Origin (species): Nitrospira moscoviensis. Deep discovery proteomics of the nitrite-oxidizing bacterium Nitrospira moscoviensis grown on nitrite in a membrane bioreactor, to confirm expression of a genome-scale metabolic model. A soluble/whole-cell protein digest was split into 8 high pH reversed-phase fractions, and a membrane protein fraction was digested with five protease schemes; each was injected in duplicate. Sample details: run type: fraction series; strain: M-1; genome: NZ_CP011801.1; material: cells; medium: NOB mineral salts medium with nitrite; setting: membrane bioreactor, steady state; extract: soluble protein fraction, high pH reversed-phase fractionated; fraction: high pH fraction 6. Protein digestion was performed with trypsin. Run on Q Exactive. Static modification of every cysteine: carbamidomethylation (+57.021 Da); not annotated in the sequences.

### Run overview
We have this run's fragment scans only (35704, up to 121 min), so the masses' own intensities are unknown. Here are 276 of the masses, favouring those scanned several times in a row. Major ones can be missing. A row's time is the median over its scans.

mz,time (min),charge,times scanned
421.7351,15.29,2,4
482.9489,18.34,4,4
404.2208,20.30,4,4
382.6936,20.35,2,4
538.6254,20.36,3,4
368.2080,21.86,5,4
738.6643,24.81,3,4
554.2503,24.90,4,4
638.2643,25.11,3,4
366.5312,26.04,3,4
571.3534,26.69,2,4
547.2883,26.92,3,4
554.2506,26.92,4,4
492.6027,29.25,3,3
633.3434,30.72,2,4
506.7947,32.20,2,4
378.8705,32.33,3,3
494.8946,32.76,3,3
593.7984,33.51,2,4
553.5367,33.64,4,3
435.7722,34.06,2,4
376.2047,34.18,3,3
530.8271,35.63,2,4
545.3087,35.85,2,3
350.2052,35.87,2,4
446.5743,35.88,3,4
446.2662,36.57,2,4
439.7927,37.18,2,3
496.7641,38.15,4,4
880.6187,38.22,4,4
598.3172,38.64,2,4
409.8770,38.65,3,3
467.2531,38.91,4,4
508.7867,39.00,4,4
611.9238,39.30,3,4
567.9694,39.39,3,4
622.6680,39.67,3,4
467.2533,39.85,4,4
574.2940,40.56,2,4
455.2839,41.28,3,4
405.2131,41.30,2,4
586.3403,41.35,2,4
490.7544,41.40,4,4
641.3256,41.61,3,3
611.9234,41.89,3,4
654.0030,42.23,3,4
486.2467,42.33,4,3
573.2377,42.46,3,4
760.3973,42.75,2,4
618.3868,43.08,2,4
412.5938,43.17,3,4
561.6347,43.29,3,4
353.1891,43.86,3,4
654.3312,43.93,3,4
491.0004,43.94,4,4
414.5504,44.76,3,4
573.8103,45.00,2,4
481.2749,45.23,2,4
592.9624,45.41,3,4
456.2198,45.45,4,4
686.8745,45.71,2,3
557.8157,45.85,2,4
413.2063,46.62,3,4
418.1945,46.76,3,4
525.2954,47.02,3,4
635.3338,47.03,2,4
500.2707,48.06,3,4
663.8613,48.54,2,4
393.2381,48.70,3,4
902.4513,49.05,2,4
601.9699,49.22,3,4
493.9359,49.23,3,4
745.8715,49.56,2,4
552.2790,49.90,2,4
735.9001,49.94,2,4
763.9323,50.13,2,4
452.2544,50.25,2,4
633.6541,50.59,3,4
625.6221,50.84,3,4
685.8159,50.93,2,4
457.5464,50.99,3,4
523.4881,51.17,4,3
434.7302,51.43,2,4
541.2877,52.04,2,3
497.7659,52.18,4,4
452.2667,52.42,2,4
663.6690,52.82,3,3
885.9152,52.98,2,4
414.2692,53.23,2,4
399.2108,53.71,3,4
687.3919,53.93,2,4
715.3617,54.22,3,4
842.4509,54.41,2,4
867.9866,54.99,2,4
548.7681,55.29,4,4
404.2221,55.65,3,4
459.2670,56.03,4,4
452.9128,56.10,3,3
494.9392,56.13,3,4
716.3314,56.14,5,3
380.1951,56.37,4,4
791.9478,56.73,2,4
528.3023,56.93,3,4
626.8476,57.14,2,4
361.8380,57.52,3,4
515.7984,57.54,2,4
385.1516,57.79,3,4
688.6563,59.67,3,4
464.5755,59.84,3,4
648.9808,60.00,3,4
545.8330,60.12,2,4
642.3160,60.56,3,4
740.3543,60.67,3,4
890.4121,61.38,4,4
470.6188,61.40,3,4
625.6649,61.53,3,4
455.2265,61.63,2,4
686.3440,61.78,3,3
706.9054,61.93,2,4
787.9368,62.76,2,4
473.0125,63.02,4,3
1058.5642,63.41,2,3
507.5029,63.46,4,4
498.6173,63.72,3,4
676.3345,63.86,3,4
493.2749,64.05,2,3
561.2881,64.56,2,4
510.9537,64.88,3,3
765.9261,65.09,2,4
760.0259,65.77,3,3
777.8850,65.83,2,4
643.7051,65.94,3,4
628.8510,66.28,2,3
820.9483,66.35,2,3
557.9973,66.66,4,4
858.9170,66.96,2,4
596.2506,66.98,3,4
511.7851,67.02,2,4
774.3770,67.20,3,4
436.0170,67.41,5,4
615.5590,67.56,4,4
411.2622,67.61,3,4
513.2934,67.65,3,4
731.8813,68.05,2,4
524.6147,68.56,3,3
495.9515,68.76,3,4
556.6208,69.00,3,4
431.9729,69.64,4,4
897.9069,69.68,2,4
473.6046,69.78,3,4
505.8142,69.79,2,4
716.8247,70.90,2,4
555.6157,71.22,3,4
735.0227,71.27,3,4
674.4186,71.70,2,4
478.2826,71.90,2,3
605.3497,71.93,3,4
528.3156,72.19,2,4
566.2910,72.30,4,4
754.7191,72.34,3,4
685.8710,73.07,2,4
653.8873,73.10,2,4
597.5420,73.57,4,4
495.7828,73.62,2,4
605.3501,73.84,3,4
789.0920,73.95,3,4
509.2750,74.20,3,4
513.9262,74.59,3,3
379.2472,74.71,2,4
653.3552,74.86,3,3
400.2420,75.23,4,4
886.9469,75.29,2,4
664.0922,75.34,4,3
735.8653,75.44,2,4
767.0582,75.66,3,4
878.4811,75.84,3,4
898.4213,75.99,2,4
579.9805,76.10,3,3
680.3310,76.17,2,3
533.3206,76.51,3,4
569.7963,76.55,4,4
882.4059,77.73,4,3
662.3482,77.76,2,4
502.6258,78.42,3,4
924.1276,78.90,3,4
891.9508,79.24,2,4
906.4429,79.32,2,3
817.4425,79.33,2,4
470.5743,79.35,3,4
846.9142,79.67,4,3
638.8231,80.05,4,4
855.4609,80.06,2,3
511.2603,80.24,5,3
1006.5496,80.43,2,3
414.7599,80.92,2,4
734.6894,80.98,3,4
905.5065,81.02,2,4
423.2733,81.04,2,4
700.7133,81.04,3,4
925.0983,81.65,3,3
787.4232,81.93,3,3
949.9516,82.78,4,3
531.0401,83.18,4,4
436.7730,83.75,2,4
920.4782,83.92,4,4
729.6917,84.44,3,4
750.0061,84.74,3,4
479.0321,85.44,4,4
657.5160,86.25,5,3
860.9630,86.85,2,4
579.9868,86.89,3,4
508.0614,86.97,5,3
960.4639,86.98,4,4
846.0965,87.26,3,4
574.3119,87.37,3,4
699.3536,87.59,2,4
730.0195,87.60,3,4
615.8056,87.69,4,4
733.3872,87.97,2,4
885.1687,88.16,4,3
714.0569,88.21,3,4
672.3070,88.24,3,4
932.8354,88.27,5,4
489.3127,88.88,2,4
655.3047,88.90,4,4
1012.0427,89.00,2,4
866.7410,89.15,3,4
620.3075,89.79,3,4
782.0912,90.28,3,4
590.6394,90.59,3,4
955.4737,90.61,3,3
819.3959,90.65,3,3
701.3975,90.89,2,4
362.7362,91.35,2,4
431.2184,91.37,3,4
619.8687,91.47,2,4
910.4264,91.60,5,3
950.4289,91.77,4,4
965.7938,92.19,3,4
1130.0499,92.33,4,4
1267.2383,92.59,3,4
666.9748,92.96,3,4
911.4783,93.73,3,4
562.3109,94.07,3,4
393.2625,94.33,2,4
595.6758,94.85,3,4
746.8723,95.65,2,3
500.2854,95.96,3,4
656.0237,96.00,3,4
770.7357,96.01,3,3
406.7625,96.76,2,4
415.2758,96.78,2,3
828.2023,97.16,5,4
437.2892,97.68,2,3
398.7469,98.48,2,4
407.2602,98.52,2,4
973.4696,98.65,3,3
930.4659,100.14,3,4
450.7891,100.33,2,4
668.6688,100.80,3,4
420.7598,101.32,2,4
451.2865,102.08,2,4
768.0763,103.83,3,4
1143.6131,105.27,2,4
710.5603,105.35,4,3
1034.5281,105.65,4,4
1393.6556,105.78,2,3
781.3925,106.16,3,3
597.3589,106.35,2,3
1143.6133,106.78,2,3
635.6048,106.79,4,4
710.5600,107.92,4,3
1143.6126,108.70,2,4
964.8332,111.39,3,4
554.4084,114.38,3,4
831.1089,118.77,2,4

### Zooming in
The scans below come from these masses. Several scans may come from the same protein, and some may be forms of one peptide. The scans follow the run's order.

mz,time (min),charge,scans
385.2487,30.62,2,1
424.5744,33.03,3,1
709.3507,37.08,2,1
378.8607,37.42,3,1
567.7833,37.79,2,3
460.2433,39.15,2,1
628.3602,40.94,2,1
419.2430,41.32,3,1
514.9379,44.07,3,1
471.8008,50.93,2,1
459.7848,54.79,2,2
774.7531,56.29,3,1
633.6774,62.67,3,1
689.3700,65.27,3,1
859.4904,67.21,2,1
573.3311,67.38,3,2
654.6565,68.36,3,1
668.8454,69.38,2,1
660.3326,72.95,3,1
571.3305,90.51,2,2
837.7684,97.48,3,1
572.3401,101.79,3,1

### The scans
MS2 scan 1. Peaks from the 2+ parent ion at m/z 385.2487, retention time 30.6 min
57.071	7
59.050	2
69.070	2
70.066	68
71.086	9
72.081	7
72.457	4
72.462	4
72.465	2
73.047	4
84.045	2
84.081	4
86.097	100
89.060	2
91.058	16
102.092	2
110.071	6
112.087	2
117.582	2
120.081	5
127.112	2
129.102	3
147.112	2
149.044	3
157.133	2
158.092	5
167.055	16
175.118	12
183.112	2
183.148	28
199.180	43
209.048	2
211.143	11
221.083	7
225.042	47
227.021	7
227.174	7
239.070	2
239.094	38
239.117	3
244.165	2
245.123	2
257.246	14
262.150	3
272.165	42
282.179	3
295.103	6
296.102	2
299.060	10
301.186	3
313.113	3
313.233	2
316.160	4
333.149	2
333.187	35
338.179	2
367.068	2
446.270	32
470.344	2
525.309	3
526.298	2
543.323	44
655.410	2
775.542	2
Peptide call: LIPIASR
Conf.: uncertain
Next best: LLPLASR (outside chance)
Assigned peaks under the best match:
- 70.066: immonium P
- 86.097: immonium L/I
- 112.087: immonium R-NH3
- 158.092: y1-NH3
- 175.118: y1
- 183.148: internal-IP-CO
- 199.180: a2
- 211.143: internal-IP
- 227.174: b2
- 245.123: y2-NH3
- 262.150: y2
- 272.165: y5²⁺
- 282.179: internal-PIA
- 316.160: y3-NH3
- 333.187: y3
- 446.270: y4
- 525.309: y5-H2O
- 526.298: y5-NH3
- 543.323: y5

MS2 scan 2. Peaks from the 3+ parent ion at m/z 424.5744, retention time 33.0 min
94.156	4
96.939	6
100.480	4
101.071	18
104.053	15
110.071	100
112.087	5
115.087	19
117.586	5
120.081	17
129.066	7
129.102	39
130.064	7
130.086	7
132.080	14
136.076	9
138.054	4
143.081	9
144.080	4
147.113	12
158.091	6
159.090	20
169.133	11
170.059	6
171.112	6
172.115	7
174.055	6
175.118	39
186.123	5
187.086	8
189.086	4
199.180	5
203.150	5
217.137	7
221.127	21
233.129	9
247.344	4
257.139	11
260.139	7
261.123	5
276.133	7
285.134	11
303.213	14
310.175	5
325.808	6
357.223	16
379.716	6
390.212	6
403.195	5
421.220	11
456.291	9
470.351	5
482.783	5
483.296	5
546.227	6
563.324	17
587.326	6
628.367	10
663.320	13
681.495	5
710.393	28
Peptide call: AAM(+15.99)LLQPLDKR
Conf.: probable
Next best: nothing close
Assigned peaks:
- 101.071: immonium Q
- 104.053: immonium M
- 112.087: immonium R-NH3
- 115.087: a2
- 143.081: b2
- 158.091: y1-NH3
- 175.118: y1
- 303.213: y2
- 403.195: b4
- 483.296: y8-NH3²⁺
- 628.367: y5

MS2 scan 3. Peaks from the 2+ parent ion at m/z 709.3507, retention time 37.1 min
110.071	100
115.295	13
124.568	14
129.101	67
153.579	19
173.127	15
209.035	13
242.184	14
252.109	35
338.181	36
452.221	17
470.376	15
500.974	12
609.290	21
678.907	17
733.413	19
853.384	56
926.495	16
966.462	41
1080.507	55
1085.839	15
Peptide call: TVHNLGMQFASGR
Conf.: probable
Next best: nothing close
Assigned peaks:
- 110.071: immonium H
- 173.127: a2
- 252.109: internal-HN
- 338.181: b3
- 452.221: b4
- 609.290: y11²⁺
- 853.384: y8
- 966.462: y9
- 1080.507: y10

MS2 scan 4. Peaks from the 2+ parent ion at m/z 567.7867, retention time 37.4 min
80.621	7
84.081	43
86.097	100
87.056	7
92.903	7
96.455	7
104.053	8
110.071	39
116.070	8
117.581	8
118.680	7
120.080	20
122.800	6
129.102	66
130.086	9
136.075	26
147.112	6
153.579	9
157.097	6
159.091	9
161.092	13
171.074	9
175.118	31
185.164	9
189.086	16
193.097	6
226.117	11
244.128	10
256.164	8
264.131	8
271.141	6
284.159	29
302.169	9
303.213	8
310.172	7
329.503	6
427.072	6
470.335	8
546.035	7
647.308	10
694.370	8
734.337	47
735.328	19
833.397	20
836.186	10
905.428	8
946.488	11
Peptide call: STIVSMGFHR
Conf.: secure
Next best: nothing close
Assigned peaks:
- 86.097: immonium L/I
- 104.053: immonium M
- 110.071: immonium H
- 120.080: immonium F
- 161.092: a2
- 171.074: b2-H2O
- 175.118: y1
- 189.086: b2
- 284.159: b3-H2O
- 302.169: b3
- 647.308: y5
- 734.337: y6
- 833.397: y7
- 946.488: y8

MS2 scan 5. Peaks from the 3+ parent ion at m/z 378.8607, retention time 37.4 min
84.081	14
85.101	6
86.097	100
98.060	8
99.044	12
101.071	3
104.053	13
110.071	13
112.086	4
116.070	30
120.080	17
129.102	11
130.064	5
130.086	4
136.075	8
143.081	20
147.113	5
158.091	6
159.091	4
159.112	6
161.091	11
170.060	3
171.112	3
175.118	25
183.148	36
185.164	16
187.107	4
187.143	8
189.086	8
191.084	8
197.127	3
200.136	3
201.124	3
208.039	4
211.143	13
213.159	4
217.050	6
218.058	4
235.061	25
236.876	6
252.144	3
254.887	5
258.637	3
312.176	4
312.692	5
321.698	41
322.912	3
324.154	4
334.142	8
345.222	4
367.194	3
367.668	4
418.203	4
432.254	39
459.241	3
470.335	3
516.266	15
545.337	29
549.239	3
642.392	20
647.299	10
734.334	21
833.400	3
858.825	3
Same neutral mass as scan 4, at another charge and at about the same time. The peaks in common include that scan's b2, y1, y5, y6 and y7.
Peptide call: STIVSMGFHR
Conf.: secure
Next best: nothing close
Assigned peaks:
- 86.097: immonium L/I
- 104.053: immonium M
- 110.071: immonium H
- 112.086: immonium R-NH3
- 120.080: immonium F
- 158.091: y1-NH3
- 161.091: a2
- 175.118: y1
- 189.086: b2
- 258.637: y4²⁺
- 312.176: y2
- 324.154: y5²⁺
- 367.668: y6²⁺
- 459.241: y3
- 516.266: y4
- 647.299: y5
- 734.334: y6
- 833.400: y7
Probably mixed in: IPLSLGR, 2+, precursor 378.24. Ions: b2 211.143, y3 345.222, y4 432.254, y5 545.337, y6 642.392

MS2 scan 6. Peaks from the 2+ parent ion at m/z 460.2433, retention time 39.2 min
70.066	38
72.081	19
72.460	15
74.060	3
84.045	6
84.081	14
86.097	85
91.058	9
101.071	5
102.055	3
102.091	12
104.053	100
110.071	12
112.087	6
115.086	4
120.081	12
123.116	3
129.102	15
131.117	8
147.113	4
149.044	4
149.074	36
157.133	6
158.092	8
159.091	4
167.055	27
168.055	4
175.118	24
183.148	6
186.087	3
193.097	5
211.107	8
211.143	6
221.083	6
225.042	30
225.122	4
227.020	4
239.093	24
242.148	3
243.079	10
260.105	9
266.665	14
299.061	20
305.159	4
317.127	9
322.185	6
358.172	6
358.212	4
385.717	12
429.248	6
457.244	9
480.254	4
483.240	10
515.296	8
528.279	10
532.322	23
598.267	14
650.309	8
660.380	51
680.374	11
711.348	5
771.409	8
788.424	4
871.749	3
Peptide call: MQGAPLFR
Conf.: secure
Next best: nothing close
Assigned peaks:
- 70.066: immonium P
- 84.045: immonium Q-NH3
- 86.097: immonium L/I
- 101.071: immonium Q
- 104.053: immonium M
- 112.087: immonium R-NH3
- 120.081: immonium F
- 158.092: y1-NH3
- 175.118: y1
- 183.148: internal-PL-CO
- 186.087: internal-QG
- 211.143: internal-PL
- 243.079: b2-NH3
- 260.105: b2
- 266.665: y4²⁺
- 305.159: y2-NH3
- 317.127: b3
- 322.185: y2
- 358.212: internal-PLF
- 429.248: internal-APLF
- 515.296: y4-NH3
- 532.322: y4
- 660.380: y6
- 771.409: y7-NH3

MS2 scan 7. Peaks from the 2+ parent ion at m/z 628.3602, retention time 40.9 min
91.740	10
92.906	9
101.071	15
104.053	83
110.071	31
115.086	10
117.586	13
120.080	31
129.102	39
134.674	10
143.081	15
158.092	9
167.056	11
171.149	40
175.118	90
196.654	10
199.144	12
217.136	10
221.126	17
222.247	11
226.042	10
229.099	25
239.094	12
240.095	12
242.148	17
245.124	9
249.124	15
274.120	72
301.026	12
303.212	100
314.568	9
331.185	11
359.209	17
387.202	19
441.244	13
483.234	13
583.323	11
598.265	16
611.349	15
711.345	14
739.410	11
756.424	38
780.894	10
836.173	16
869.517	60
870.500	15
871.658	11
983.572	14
Against scan 2, the neutral mass is about 16.00 Da lighter. Recurring here: scan 2's b2, y1 and y2. Shifted by that mass: that scan's b4 to 387.202.
Peptide call: AAMLLQPLDKR
Conf.: secure
Next best: nothing close
Assigned peaks:
- 101.071: immonium Q
- 104.053: immonium M
- 115.086: a2
- 143.081: b2
- 158.092: y1-NH3
- 175.118: y1
- 242.148: internal-LQ
- 274.120: b3
- 303.212: y2
- 359.209: a4
- 387.202: b4
- 611.349: y5-NH3
- 739.410: y6-NH3
- 756.424: y6
- 869.517: y7

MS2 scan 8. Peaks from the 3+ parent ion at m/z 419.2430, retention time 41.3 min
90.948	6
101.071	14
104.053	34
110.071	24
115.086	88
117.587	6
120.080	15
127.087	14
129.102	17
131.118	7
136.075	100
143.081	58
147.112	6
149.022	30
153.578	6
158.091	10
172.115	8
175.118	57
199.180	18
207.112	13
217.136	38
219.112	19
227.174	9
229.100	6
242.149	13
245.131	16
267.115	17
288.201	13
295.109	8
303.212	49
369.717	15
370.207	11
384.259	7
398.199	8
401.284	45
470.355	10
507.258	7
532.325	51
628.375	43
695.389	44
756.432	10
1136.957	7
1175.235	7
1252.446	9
The same neutral mass as scan 7, at another charge and at about the same time. The peaks in common include scan 7's b2, y1, y2 and y6.
Peptide call: AAMLLQPLDKR
Conf.: secure
Next best: nothing close
Assigned peaks:
- 101.071: immonium Q
- 104.053: immonium M
- 115.086: a2
- 143.081: b2
- 158.091: y1-NH3
- 175.118: y1
- 303.212: y2
- 369.717: y6-H2O²⁺
- 370.207: y6-NH3²⁺
- 628.375: y5
- 756.432: y6

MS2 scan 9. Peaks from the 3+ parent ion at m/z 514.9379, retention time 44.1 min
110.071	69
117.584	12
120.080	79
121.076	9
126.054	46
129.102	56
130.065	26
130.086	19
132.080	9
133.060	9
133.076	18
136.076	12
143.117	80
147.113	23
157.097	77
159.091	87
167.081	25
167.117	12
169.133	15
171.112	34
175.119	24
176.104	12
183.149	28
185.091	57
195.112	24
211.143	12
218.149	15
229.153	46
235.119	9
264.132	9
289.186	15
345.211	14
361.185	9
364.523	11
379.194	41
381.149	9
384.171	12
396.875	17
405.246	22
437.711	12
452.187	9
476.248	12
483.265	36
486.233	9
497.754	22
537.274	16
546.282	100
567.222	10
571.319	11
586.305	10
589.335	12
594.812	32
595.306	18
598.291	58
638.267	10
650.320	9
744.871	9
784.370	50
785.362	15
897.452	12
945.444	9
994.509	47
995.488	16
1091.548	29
Peptide call: VAPSPPPLWDGHAAK
Conf.: secure
Next best: nothing close
Assigned peaks:
- 110.071: immonium H
- 129.102: y1-H2O
- 130.086: y1-NH3
- 143.117: a2
- 147.113: y1
- 157.097: internal-PS-CO
- 159.091: immonium W
- 167.081: internal-PS-H2O
- 167.117: internal-PP-CO
- 171.112: b2
- 183.149: internal-PL-CO
- 185.091: internal-PS
- 195.112: internal-PP
- 211.143: internal-PL
- 218.149: y2
- 289.186: y3
- 379.194: internal-PSPP
- 381.149: internal-DGHA
- 384.171: y7-NH3²⁺
- 405.246: internal-PPPL
- 476.248: internal-PSPPP
- 483.265: y5
- 497.754: y9²⁺
- 537.274: y10-H2O²⁺
- 546.282: y10²⁺
- 589.335: internal-PSPPPL
- 594.812: y11²⁺
- 598.291: y6
- 784.370: y7
- 897.452: y8
- 994.509: y9
- 1091.548: y10

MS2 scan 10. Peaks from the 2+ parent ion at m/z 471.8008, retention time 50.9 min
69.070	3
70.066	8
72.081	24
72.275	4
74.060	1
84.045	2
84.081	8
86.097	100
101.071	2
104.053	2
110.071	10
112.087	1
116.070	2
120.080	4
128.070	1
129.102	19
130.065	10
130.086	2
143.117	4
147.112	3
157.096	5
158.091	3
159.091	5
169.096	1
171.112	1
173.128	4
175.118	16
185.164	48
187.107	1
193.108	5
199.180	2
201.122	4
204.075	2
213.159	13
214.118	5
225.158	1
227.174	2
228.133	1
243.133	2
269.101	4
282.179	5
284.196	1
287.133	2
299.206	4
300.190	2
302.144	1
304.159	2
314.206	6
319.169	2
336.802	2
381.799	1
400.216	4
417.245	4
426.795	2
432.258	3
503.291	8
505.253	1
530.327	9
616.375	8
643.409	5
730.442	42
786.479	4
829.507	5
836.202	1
Peptide call: IVSIILER
Conf.: secure
Next best: nothing close
Assigned peaks:
- 72.081: immonium V
- 84.045: immonium E-H2O
- 86.097: immonium L/I
- 112.087: immonium R-NH3
- 158.091: y1-NH3
- 169.096: internal-VS-H2O
- 173.128: internal-SI-CO
- 175.118: y1
- 185.164: a2
- 187.107: internal-VS
- 199.180: internal-II-CO
- 201.122: internal-SI
- 213.159: b2
- 227.174: internal-II
- 243.133: internal-LE
- 282.179: b3-H2O
- 287.133: y2-NH3
- 300.190: b3
- 304.159: y2
- 314.206: internal-SII
- 400.216: y3-NH3
- 417.245: y3
- 530.327: y4
- 643.409: y5
- 730.442: y6
- 829.507: y7
Probably mixed in: GVGLLAIGSR, 2+, precursor 471.79. Ions: b2 157.096, b3 214.118, y3 319.169, y5 503.291, y6 616.375, y8 786.479

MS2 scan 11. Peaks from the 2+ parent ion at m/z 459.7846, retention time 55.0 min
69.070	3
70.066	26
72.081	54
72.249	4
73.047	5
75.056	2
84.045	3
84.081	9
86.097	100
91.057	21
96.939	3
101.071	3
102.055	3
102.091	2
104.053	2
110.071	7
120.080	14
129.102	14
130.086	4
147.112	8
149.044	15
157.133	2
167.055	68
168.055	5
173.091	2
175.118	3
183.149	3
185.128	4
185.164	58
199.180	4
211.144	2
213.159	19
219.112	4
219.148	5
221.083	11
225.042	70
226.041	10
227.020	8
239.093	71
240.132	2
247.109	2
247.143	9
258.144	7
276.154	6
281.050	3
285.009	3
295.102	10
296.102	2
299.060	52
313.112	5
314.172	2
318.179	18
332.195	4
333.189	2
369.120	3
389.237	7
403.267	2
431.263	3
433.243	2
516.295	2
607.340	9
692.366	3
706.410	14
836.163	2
Peptide call: VIVFALEK
Conf.: secure
Next best: nothing close
Assigned peaks:
- 72.081: immonium V
- 84.045: immonium E-H2O
- 84.081: immonium K-NH3
- 86.097: immonium L/I
- 102.055: immonium E
- 120.080: immonium F
- 129.102: y1-H2O
- 130.086: y1-NH3
- 147.112: y1
- 185.164: a2
- 213.159: b2
- 258.144: y2-H2O
- 276.154: y2
- 314.172: internal-ALE
- 318.179: internal-VFA
- 332.195: internal-FAL
- 389.237: y3
- 431.263: internal-IVFA
- 607.340: y5
- 706.410: y6

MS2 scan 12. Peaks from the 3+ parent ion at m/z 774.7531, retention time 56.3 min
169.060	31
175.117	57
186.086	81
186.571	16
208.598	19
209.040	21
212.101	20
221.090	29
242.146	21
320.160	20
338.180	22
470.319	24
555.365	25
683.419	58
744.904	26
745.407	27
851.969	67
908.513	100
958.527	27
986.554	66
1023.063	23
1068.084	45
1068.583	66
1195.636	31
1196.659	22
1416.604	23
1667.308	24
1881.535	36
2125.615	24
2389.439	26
Peptide call: GQYGVLTLHRPSNVDQPAVLR as its M+2 isotope
Conf.: probable
Next best: nothing close
Assigned peaks:
- 169.060: b2-NH3
- 175.117: y1
- 186.086: b2
- 221.090: internal-YG
- 320.160: internal-YGV
- 555.365: y5
- 683.419: y6
- 744.904: y13²⁺
- 745.407: y13²⁺ 13C
- 851.969: y15²⁺
- 908.513: y16²⁺
- 986.554: y18²⁺
- 1068.084: y19²⁺
- 1068.583: y19²⁺ 13C
- 1195.636: y11

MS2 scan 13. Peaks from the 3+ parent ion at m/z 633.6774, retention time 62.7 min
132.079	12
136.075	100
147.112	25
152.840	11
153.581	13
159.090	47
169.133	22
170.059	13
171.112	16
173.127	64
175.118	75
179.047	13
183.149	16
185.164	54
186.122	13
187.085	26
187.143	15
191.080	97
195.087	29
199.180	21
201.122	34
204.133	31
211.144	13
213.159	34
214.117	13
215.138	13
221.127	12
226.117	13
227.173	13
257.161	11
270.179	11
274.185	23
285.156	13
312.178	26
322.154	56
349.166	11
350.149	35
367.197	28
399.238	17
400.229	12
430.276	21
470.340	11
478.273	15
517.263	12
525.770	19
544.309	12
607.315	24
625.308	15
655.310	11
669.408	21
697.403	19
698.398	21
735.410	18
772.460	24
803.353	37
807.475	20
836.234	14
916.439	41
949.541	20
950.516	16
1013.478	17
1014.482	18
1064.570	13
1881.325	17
Peptide call: RIEQAVHDTLKEFGVR as its M+1 isotope
Conf.: secure
Next best: nothing close
Assigned peaks:
- 175.118: y1
- 257.161: y2-NH3
- 274.185: y2
- 399.238: b3
- 478.273: y4
- 517.263: b9-NH3²⁺
- 525.770: b9²⁺
- 607.315: y5
- 697.403: b6
- 735.410: y6
- 949.541: y8
- 1064.570: y9

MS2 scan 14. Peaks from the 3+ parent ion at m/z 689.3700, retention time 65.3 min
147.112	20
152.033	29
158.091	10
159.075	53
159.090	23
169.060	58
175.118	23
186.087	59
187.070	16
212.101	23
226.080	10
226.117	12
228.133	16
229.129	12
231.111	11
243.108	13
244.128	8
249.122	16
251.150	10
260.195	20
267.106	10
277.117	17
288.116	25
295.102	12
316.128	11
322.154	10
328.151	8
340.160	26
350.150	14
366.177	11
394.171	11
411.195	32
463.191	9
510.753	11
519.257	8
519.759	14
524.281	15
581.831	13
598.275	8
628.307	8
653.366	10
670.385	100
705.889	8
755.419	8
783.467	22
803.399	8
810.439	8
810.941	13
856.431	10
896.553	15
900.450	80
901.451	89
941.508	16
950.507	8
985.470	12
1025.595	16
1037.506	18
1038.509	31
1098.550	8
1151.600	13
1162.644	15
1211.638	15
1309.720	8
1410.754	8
Peptide call: GQGSVQVTFHEIIPNQALK
Conf.: secure
Next best: nothing close
Assigned peaks:
- 147.112: y1
- 158.091: a2
- 169.060: b2-NH3
- 186.087: b2
- 226.080: b3-NH3
- 226.117: internal-GSV-H2O
- 243.108: b3
- 244.128: internal-GSV
- 260.195: y2
- 340.160: internal-PNQ
- 411.195: b5-H2O
- 524.281: internal-PNQAL
- 581.831: y10²⁺
- 653.366: y6-NH3
- 670.385: y6
- 705.889: y12²⁺
- 755.419: y13²⁺
- 783.467: y7
- 810.439: y14-H2O²⁺
- 810.941: y14-NH3²⁺
- 896.553: y8
- 1025.595: y9
- 1162.644: y10
- 1309.720: y11
- 1410.754: y12
Probably mixed in: TGEFEWYIHPNTQEGVR, 3+, precursor 688.32. Ions: b2 159.075, y1 175.118, b3 288.116, y7 803.399, y8 900.450, y9 1037.506

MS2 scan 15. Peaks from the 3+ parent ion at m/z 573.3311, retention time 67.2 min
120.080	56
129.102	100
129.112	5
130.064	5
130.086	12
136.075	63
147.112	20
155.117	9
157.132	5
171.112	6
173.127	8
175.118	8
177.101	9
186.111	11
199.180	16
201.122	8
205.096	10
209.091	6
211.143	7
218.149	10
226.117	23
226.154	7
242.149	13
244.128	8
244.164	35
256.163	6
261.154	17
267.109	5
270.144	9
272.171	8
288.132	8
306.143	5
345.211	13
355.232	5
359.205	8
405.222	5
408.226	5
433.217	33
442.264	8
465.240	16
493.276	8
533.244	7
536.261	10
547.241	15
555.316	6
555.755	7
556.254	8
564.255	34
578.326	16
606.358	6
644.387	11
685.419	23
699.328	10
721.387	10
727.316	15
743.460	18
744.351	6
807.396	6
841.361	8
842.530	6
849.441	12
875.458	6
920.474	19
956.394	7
Peptide call: LIEHLDQAIIQVTPK
Conf.: secure
Next best: nothing close
Assigned peaks:
- 129.102: y1-H2O
- 130.086: y1-NH3
- 147.112: y1
- 199.180: a2
- 226.154: y2-H2O
- 244.164: y2
- 345.211: y3
- 355.232: internal-IIQ
- 442.264: internal-IQVT
- 493.276: b4
- 555.316: y5-NH3
- 606.358: b5
- 685.419: y6
- 721.387: b6
- 849.441: b7
- 920.474: b8

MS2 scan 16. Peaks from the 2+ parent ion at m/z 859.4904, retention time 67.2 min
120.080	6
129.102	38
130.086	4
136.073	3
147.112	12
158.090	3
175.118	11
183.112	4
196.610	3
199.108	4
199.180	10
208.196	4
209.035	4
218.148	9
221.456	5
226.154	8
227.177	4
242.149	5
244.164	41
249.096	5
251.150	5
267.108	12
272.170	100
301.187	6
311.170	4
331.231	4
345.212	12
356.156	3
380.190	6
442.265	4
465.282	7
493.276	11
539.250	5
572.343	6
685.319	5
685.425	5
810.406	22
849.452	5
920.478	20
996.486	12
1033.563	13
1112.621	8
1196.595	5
Same neutral mass as scan 15, in a different charge state and at about the same time. Recurring here: that scan's b4, b7, b8, y1, y2, y3 and y6.
Peptide call: LIEHLDQAIIQVTPK
Conf.: secure
Next best: nothing close
Assigned peaks:
- 129.102: y1-H2O
- 130.086: y1-NH3
- 147.112: y1
- 199.180: a2
- 226.154: y2-H2O
- 227.177: b2
- 244.164: y2
- 345.212: y3
- 380.190: internal-IEH
- 442.265: internal-IQVT
- 465.282: a4
- 493.276: b4
- 572.343: y5
- 685.425: y6
- 849.452: b7
- 920.478: b8
- 1033.563: b9
- 1112.621: y10

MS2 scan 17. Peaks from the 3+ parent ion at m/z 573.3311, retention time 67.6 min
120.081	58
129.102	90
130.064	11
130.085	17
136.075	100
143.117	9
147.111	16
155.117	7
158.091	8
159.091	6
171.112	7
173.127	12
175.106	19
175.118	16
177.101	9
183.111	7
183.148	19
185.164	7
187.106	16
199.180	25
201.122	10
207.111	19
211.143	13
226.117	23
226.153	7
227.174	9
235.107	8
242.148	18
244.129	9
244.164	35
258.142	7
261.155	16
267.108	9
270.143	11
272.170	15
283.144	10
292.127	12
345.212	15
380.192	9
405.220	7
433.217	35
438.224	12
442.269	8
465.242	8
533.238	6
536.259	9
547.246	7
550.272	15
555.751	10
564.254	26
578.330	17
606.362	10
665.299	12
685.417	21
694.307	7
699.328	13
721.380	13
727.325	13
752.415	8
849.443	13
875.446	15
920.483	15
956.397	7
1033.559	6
The same precursor as scan 15 and at about the same time. Shared peaks include that scan's b5, b6, b7, b8, y1, y2, y3 and y6.
Peptide call: LIEHLDQAIIQVTPK
Conf.: secure
Next best: nothing close
Assigned peaks:
- 129.102: y1-H2O
- 130.085: y1-NH3
- 147.111: y1
- 199.180: a2
- 226.153: y2-H2O
- 227.174: b2
- 244.164: y2
- 345.212: y3
- 606.362: b5
- 685.417: y6
- 721.380: b6
- 849.443: b7
- 920.483: b8
- 1033.559: b9

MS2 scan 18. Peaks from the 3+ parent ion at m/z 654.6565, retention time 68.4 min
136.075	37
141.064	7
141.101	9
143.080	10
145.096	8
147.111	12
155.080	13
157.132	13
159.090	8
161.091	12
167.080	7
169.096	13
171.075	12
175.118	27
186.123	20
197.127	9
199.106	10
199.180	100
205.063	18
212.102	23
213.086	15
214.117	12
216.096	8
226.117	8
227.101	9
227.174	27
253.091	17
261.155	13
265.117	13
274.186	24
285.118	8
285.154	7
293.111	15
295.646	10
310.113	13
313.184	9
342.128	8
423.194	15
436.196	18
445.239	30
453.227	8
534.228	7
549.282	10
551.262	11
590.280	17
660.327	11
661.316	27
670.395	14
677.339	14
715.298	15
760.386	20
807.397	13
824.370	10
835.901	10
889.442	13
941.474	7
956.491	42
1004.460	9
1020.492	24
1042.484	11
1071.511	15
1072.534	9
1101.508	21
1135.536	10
Peptide call: LIEFDHTDAIFTNPSNK
Conf.: probable
Next best: nothing close
Assigned peaks:
- 147.111: y1
- 199.180: a2
- 214.117: y4-H2O²⁺
- 227.174: b2
- 261.155: y2
- 445.239: y4
- 660.327: y6
- 807.397: y7
- 1042.484: b9
Probably mixed in: LLYELGHDPVM(+15.99)QLTCR, 3+, precursor 654.32. Ions: y1 175.118, y3 436.196, y4 549.282, y5 677.339, y6 824.370, b8 941.474, y8 1020.492

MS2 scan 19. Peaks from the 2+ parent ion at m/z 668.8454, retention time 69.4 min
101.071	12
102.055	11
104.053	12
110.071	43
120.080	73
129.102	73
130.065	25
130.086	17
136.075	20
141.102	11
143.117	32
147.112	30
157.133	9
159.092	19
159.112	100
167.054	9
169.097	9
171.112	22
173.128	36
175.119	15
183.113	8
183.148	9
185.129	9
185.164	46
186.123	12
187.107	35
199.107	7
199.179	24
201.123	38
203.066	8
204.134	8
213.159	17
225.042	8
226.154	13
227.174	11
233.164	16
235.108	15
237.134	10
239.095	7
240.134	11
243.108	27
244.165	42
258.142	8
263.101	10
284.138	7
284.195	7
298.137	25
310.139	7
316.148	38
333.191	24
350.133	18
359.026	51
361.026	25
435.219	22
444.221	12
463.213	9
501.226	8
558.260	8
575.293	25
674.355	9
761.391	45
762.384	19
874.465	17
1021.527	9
Peptide call: ISDFISVNQWK
Conf.: secure
Next best: nothing close
Assigned peaks:
- 101.071: immonium Q
- 120.080: immonium F
- 129.102: y1-H2O
- 130.086: y1-NH3
- 147.112: y1
- 159.092: immonium W
- 173.128: a2
- 183.113: b2-H2O
- 201.123: b2
- 298.137: b3-H2O
- 316.148: b3
- 333.191: y2
- 350.133: internal-SDF
- 435.219: a4
- 444.221: y3-NH3
- 463.213: b4
- 558.260: y4-NH3
- 575.293: y4
- 674.355: y5
- 761.391: y6
- 762.384: b7
- 874.465: y7
- 1021.527: y8

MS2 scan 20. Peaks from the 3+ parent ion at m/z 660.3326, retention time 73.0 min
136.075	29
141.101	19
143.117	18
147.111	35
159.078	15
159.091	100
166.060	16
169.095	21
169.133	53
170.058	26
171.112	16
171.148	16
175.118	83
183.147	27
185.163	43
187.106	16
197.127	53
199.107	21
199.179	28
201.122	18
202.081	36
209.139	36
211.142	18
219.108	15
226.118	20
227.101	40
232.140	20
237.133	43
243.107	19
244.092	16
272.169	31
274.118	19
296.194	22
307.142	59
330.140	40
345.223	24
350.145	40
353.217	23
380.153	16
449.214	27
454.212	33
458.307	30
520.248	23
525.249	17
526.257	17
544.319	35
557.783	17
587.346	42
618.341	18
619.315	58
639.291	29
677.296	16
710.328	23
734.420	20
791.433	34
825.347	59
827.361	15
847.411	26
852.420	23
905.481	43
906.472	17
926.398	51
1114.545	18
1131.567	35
Peptide call: VAPHDVPMPENGFEILGR as its M+1 isotope
Conf.: secure
Next best: nothing close
Assigned peaks:
- 143.117: a2
- 171.112: b2
- 175.118: y1
- 232.140: y2
- 345.223: y3
- 350.145: internal-PHD
- 449.214: internal-PHDV
- 458.307: y4
- 520.248: b5
- 557.783: y10-NH3²⁺
- 587.346: y5
- 619.315: b6
- 734.420: y6
- 791.433: y7
- 847.411: b8
- 905.481: y8
- 1114.545: y10-NH3
- 1131.567: y10

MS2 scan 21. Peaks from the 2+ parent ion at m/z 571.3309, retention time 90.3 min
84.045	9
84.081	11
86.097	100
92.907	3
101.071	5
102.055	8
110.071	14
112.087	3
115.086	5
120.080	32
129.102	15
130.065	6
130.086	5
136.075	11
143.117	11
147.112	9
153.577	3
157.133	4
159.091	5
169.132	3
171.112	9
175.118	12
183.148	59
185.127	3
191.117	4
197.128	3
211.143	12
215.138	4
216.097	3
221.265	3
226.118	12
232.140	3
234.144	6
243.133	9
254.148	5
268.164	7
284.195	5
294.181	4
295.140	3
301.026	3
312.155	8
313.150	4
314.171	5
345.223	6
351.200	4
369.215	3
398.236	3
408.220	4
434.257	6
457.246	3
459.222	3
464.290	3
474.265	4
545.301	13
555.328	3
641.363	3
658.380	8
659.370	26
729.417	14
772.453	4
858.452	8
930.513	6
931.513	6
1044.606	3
Peptide call: GLLEAIAEIGR
Conf.: secure
Next best: nothing close
Assigned peaks:
- 84.045: immonium E-H2O
- 86.097: immonium L/I
- 102.055: immonium E
- 112.087: immonium R-NH3
- 143.117: a2
- 171.112: b2
- 175.118: y1
- 232.140: y2
- 284.195: b3
- 314.171: internal-LEA
- 345.223: y3
- 474.265: y4
- 545.301: y5
- 641.363: y6-NH3
- 658.380: y6
- 729.417: y7

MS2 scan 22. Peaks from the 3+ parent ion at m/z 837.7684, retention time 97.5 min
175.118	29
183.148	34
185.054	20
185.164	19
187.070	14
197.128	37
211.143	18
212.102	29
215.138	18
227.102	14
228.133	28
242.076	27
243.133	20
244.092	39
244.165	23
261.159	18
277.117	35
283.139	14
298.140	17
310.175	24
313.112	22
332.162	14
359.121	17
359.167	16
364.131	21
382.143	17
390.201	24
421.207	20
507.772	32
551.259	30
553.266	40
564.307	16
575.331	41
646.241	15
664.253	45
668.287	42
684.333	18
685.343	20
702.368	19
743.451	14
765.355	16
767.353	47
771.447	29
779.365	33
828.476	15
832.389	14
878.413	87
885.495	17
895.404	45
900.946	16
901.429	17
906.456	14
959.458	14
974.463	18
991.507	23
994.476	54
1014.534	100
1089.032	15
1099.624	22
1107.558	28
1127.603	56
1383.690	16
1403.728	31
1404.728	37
Peptide call: LRGFTPVGGELFELVQVDDQYK as its M+1 isotope
Conf.: secure
Next best: nothing close
Assigned peaks:
- 244.092: internal-GGE
- 310.175: y2
- 359.121: internal-DDQ
- 390.201: internal-ELF
- 421.207: y3-NH3
- 507.772: b10²⁺
- 553.266: y4
- 564.307: b11²⁺
- 575.331: b5
- 668.287: y5
- 702.368: b13²⁺
- 743.451: a7
- 767.353: y6
- 771.447: b7
- 828.476: b8
- 885.495: b9
- 895.404: y7
- 994.476: y8
- 1014.534: b10
- 1099.624: a11
- 1107.558: y9
- 1127.603: b11
- 1383.690: y11
- 1403.728: b13
- 1404.728: b13 13C

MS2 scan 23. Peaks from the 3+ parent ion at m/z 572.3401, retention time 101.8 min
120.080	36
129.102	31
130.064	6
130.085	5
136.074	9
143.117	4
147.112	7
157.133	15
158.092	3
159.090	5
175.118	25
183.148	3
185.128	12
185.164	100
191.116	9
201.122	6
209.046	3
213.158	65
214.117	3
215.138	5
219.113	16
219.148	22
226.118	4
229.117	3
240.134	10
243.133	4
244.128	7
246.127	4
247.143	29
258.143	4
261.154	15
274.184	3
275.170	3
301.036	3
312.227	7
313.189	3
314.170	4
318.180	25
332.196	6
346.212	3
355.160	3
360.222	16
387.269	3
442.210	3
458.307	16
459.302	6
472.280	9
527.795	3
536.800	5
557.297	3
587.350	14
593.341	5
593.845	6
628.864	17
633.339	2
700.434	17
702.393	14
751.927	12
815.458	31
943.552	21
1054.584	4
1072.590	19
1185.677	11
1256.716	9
Relative to scan 11, the neutral mass is about 796.44 Da heavier. Shared peaks include scan 11's b2. Shifted by that mass: that scan's y1 to 943.552 (y8 here), y2 to 1072.590 (y9 here), y3 to 1185.677 (y10 here).
Peptide call: VIVFALEKDLEALVR
Conf.: secure
Next best: nothing close
Assigned peaks:
- 120.080: immonium F
- 157.133: internal-AL-CO
- 158.092: y1-NH3
- 175.118: y1
- 185.128: internal-AL
- 185.164: a2
- 191.116: internal-FA-CO
- 201.122: internal-DL-CO
- 213.158: b2
- 215.138: internal-LE-CO
- 219.113: internal-FA
- 219.148: internal-VF-CO
- 229.117: internal-DL
- 240.134: internal-EK-H2O
- 243.133: internal-LE
- 244.128: internal-KD
- 247.143: internal-VF
- 258.143: internal-EK
- 274.184: y2
- 312.227: b3
- 314.170: internal-ALE
- 318.180: internal-VFA
- 332.196: internal-FAL
- 387.269: y3
- 458.307: y4
- 472.280: y8²⁺
- 527.795: y9-H2O²⁺
- 536.800: y9²⁺
- 587.350: y5
- 593.341: y10²⁺
- 593.845: y10²⁺ 13C
- 628.864: y11²⁺
- 700.434: y6
- 702.393: y12²⁺
- 751.927: y13²⁺
- 815.458: y7
- 943.552: y8
- 1054.584: y9-H2O
- 1072.590: y9
- 1185.677: y10
- 1256.716: y11

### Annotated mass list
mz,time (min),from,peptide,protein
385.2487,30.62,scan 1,LIPIASR (I or L uncertain),Outer membrane lipoprotein-sorting protein (A0A0K2GAB4)
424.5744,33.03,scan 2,AAM(+15.99)LLQPLDKR,HTH luxR-type domain-containing protein (A0A0K2GBB2)
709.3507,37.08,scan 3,TVHNLGMQFASGR,HTH luxR-type domain-containing protein (A0A0K2GBB2)
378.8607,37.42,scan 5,STIVSMGFHR,HTH luxR-type domain-containing protein (A0A0K2GBB2)
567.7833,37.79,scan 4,STIVSMGFHR,HTH luxR-type domain-containing protein (A0A0K2GBB2)
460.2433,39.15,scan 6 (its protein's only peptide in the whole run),MQGAPLFR,fabH (rests on one peptide)
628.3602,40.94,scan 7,AAMLLQPLDKR,HTH luxR-type domain-containing protein (A0A0K2GBB2)
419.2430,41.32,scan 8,AAMLLQPLDKR,HTH luxR-type domain-containing protein (A0A0K2GBB2)
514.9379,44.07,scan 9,VAPSPPPLWDGHAAK,UDP-N-acetylglucosamine 2-epimerase-like protein (A0A0K2GFR0)
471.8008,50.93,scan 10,IVSIILER,UDP-N-acetylglucosamine 2-epimerase-like protein (A0A0K2GFR0)
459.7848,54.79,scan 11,VIVFALEK,Na+-translocating membrane potential-generating system MpsC domain-containing protein (A0A0K2GJU0)
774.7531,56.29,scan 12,GQYGVLTLHRPSNVDQPAVLR as its M+2 isotope,UDP-N-acetylglucosamine 2-epimerase-like protein (A0A0K2GFR0)
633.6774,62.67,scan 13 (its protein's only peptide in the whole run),RIEQAVHDTLKEFGVR as its M+1 isotope,fabH (rests on one peptide)
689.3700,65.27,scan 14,GQGSVQVTFHEIIPNQALK,Outer membrane lipoprotein-sorting protein (A0A0K2GAB4)
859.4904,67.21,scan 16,LIEHLDQAIIQVTPK,HTH luxR-type domain-containing protein (A0A0K2GBB2)
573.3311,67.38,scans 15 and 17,LIEHLDQAIIQVTPK,HTH luxR-type domain-containing protein (A0A0K2GBB2)
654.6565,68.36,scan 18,LIEFDHTDAIFTNPSNK,pstB
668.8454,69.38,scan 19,ISDFISVNQWK,HTH luxR-type domain-containing protein (A0A0K2GBB2)
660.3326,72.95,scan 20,VAPHDVPMPENGFEILGR as its M+1 isotope,HTH luxR-type domain-containing protein (A0A0K2GBB2)
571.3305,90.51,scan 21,GLLEAIAEIGR,UDP-N-acetylglucosamine 2-epimerase-like protein (A0A0K2GFR0)
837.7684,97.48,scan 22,LRGFTPVGGELFELVQVDDQYK as its M+1 isotope,Outer membrane lipoprotein-sorting protein (A0A0K2GAB4)
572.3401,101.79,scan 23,VIVFALEKDLEALVR,Na+-translocating membrane potential-generating system MpsC domain-containing protein (A0A0K2GJU0)

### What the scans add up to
- Scans 1, 14 and 22: 3 peptides of Outer membrane lipoprotein-sorting protein (NITMOv2_1466, A0A0K2GAB4). These scans cover residues 83-89, 104-125 and 268-286 of its 294 residues.
- Scans 2, 3, 4, 5, 7, 8, 15, 16, 17, 19 and 20: 6 peptides of HTH luxR-type domain-containing protein (NITMOv2_1813, A0A0K2GBB2). These scans cover residues 63-80, 102-112, 126-138, 141-150, 193-207 and 217-227 of its 365 residues.
- Scans 6 and 13: 2 peptides of 3-oxoacyl-[acyl-carrier-protein] synthase 3 (fabH, A0A0K2G958). These scans cover residues 220-227 and 232-247 of its 330 residues.
- Scans 9, 10, 12 and 21: 4 peptides of UDP-N-acetylglucosamine 2-epimerase-like protein (NITMOv2_3399, A0A0K2GFR0). These scans cover residues 197-228, 347-361 and 363-370 of its 372 residues.
- Scans 11 and 23: 2 peptides of Na+-translocating membrane potential-generating system MpsC domain-containing protein (NITMOv2_4852, A0A0K2GJU0). These scans cover residues 109-123 of its 123 residues.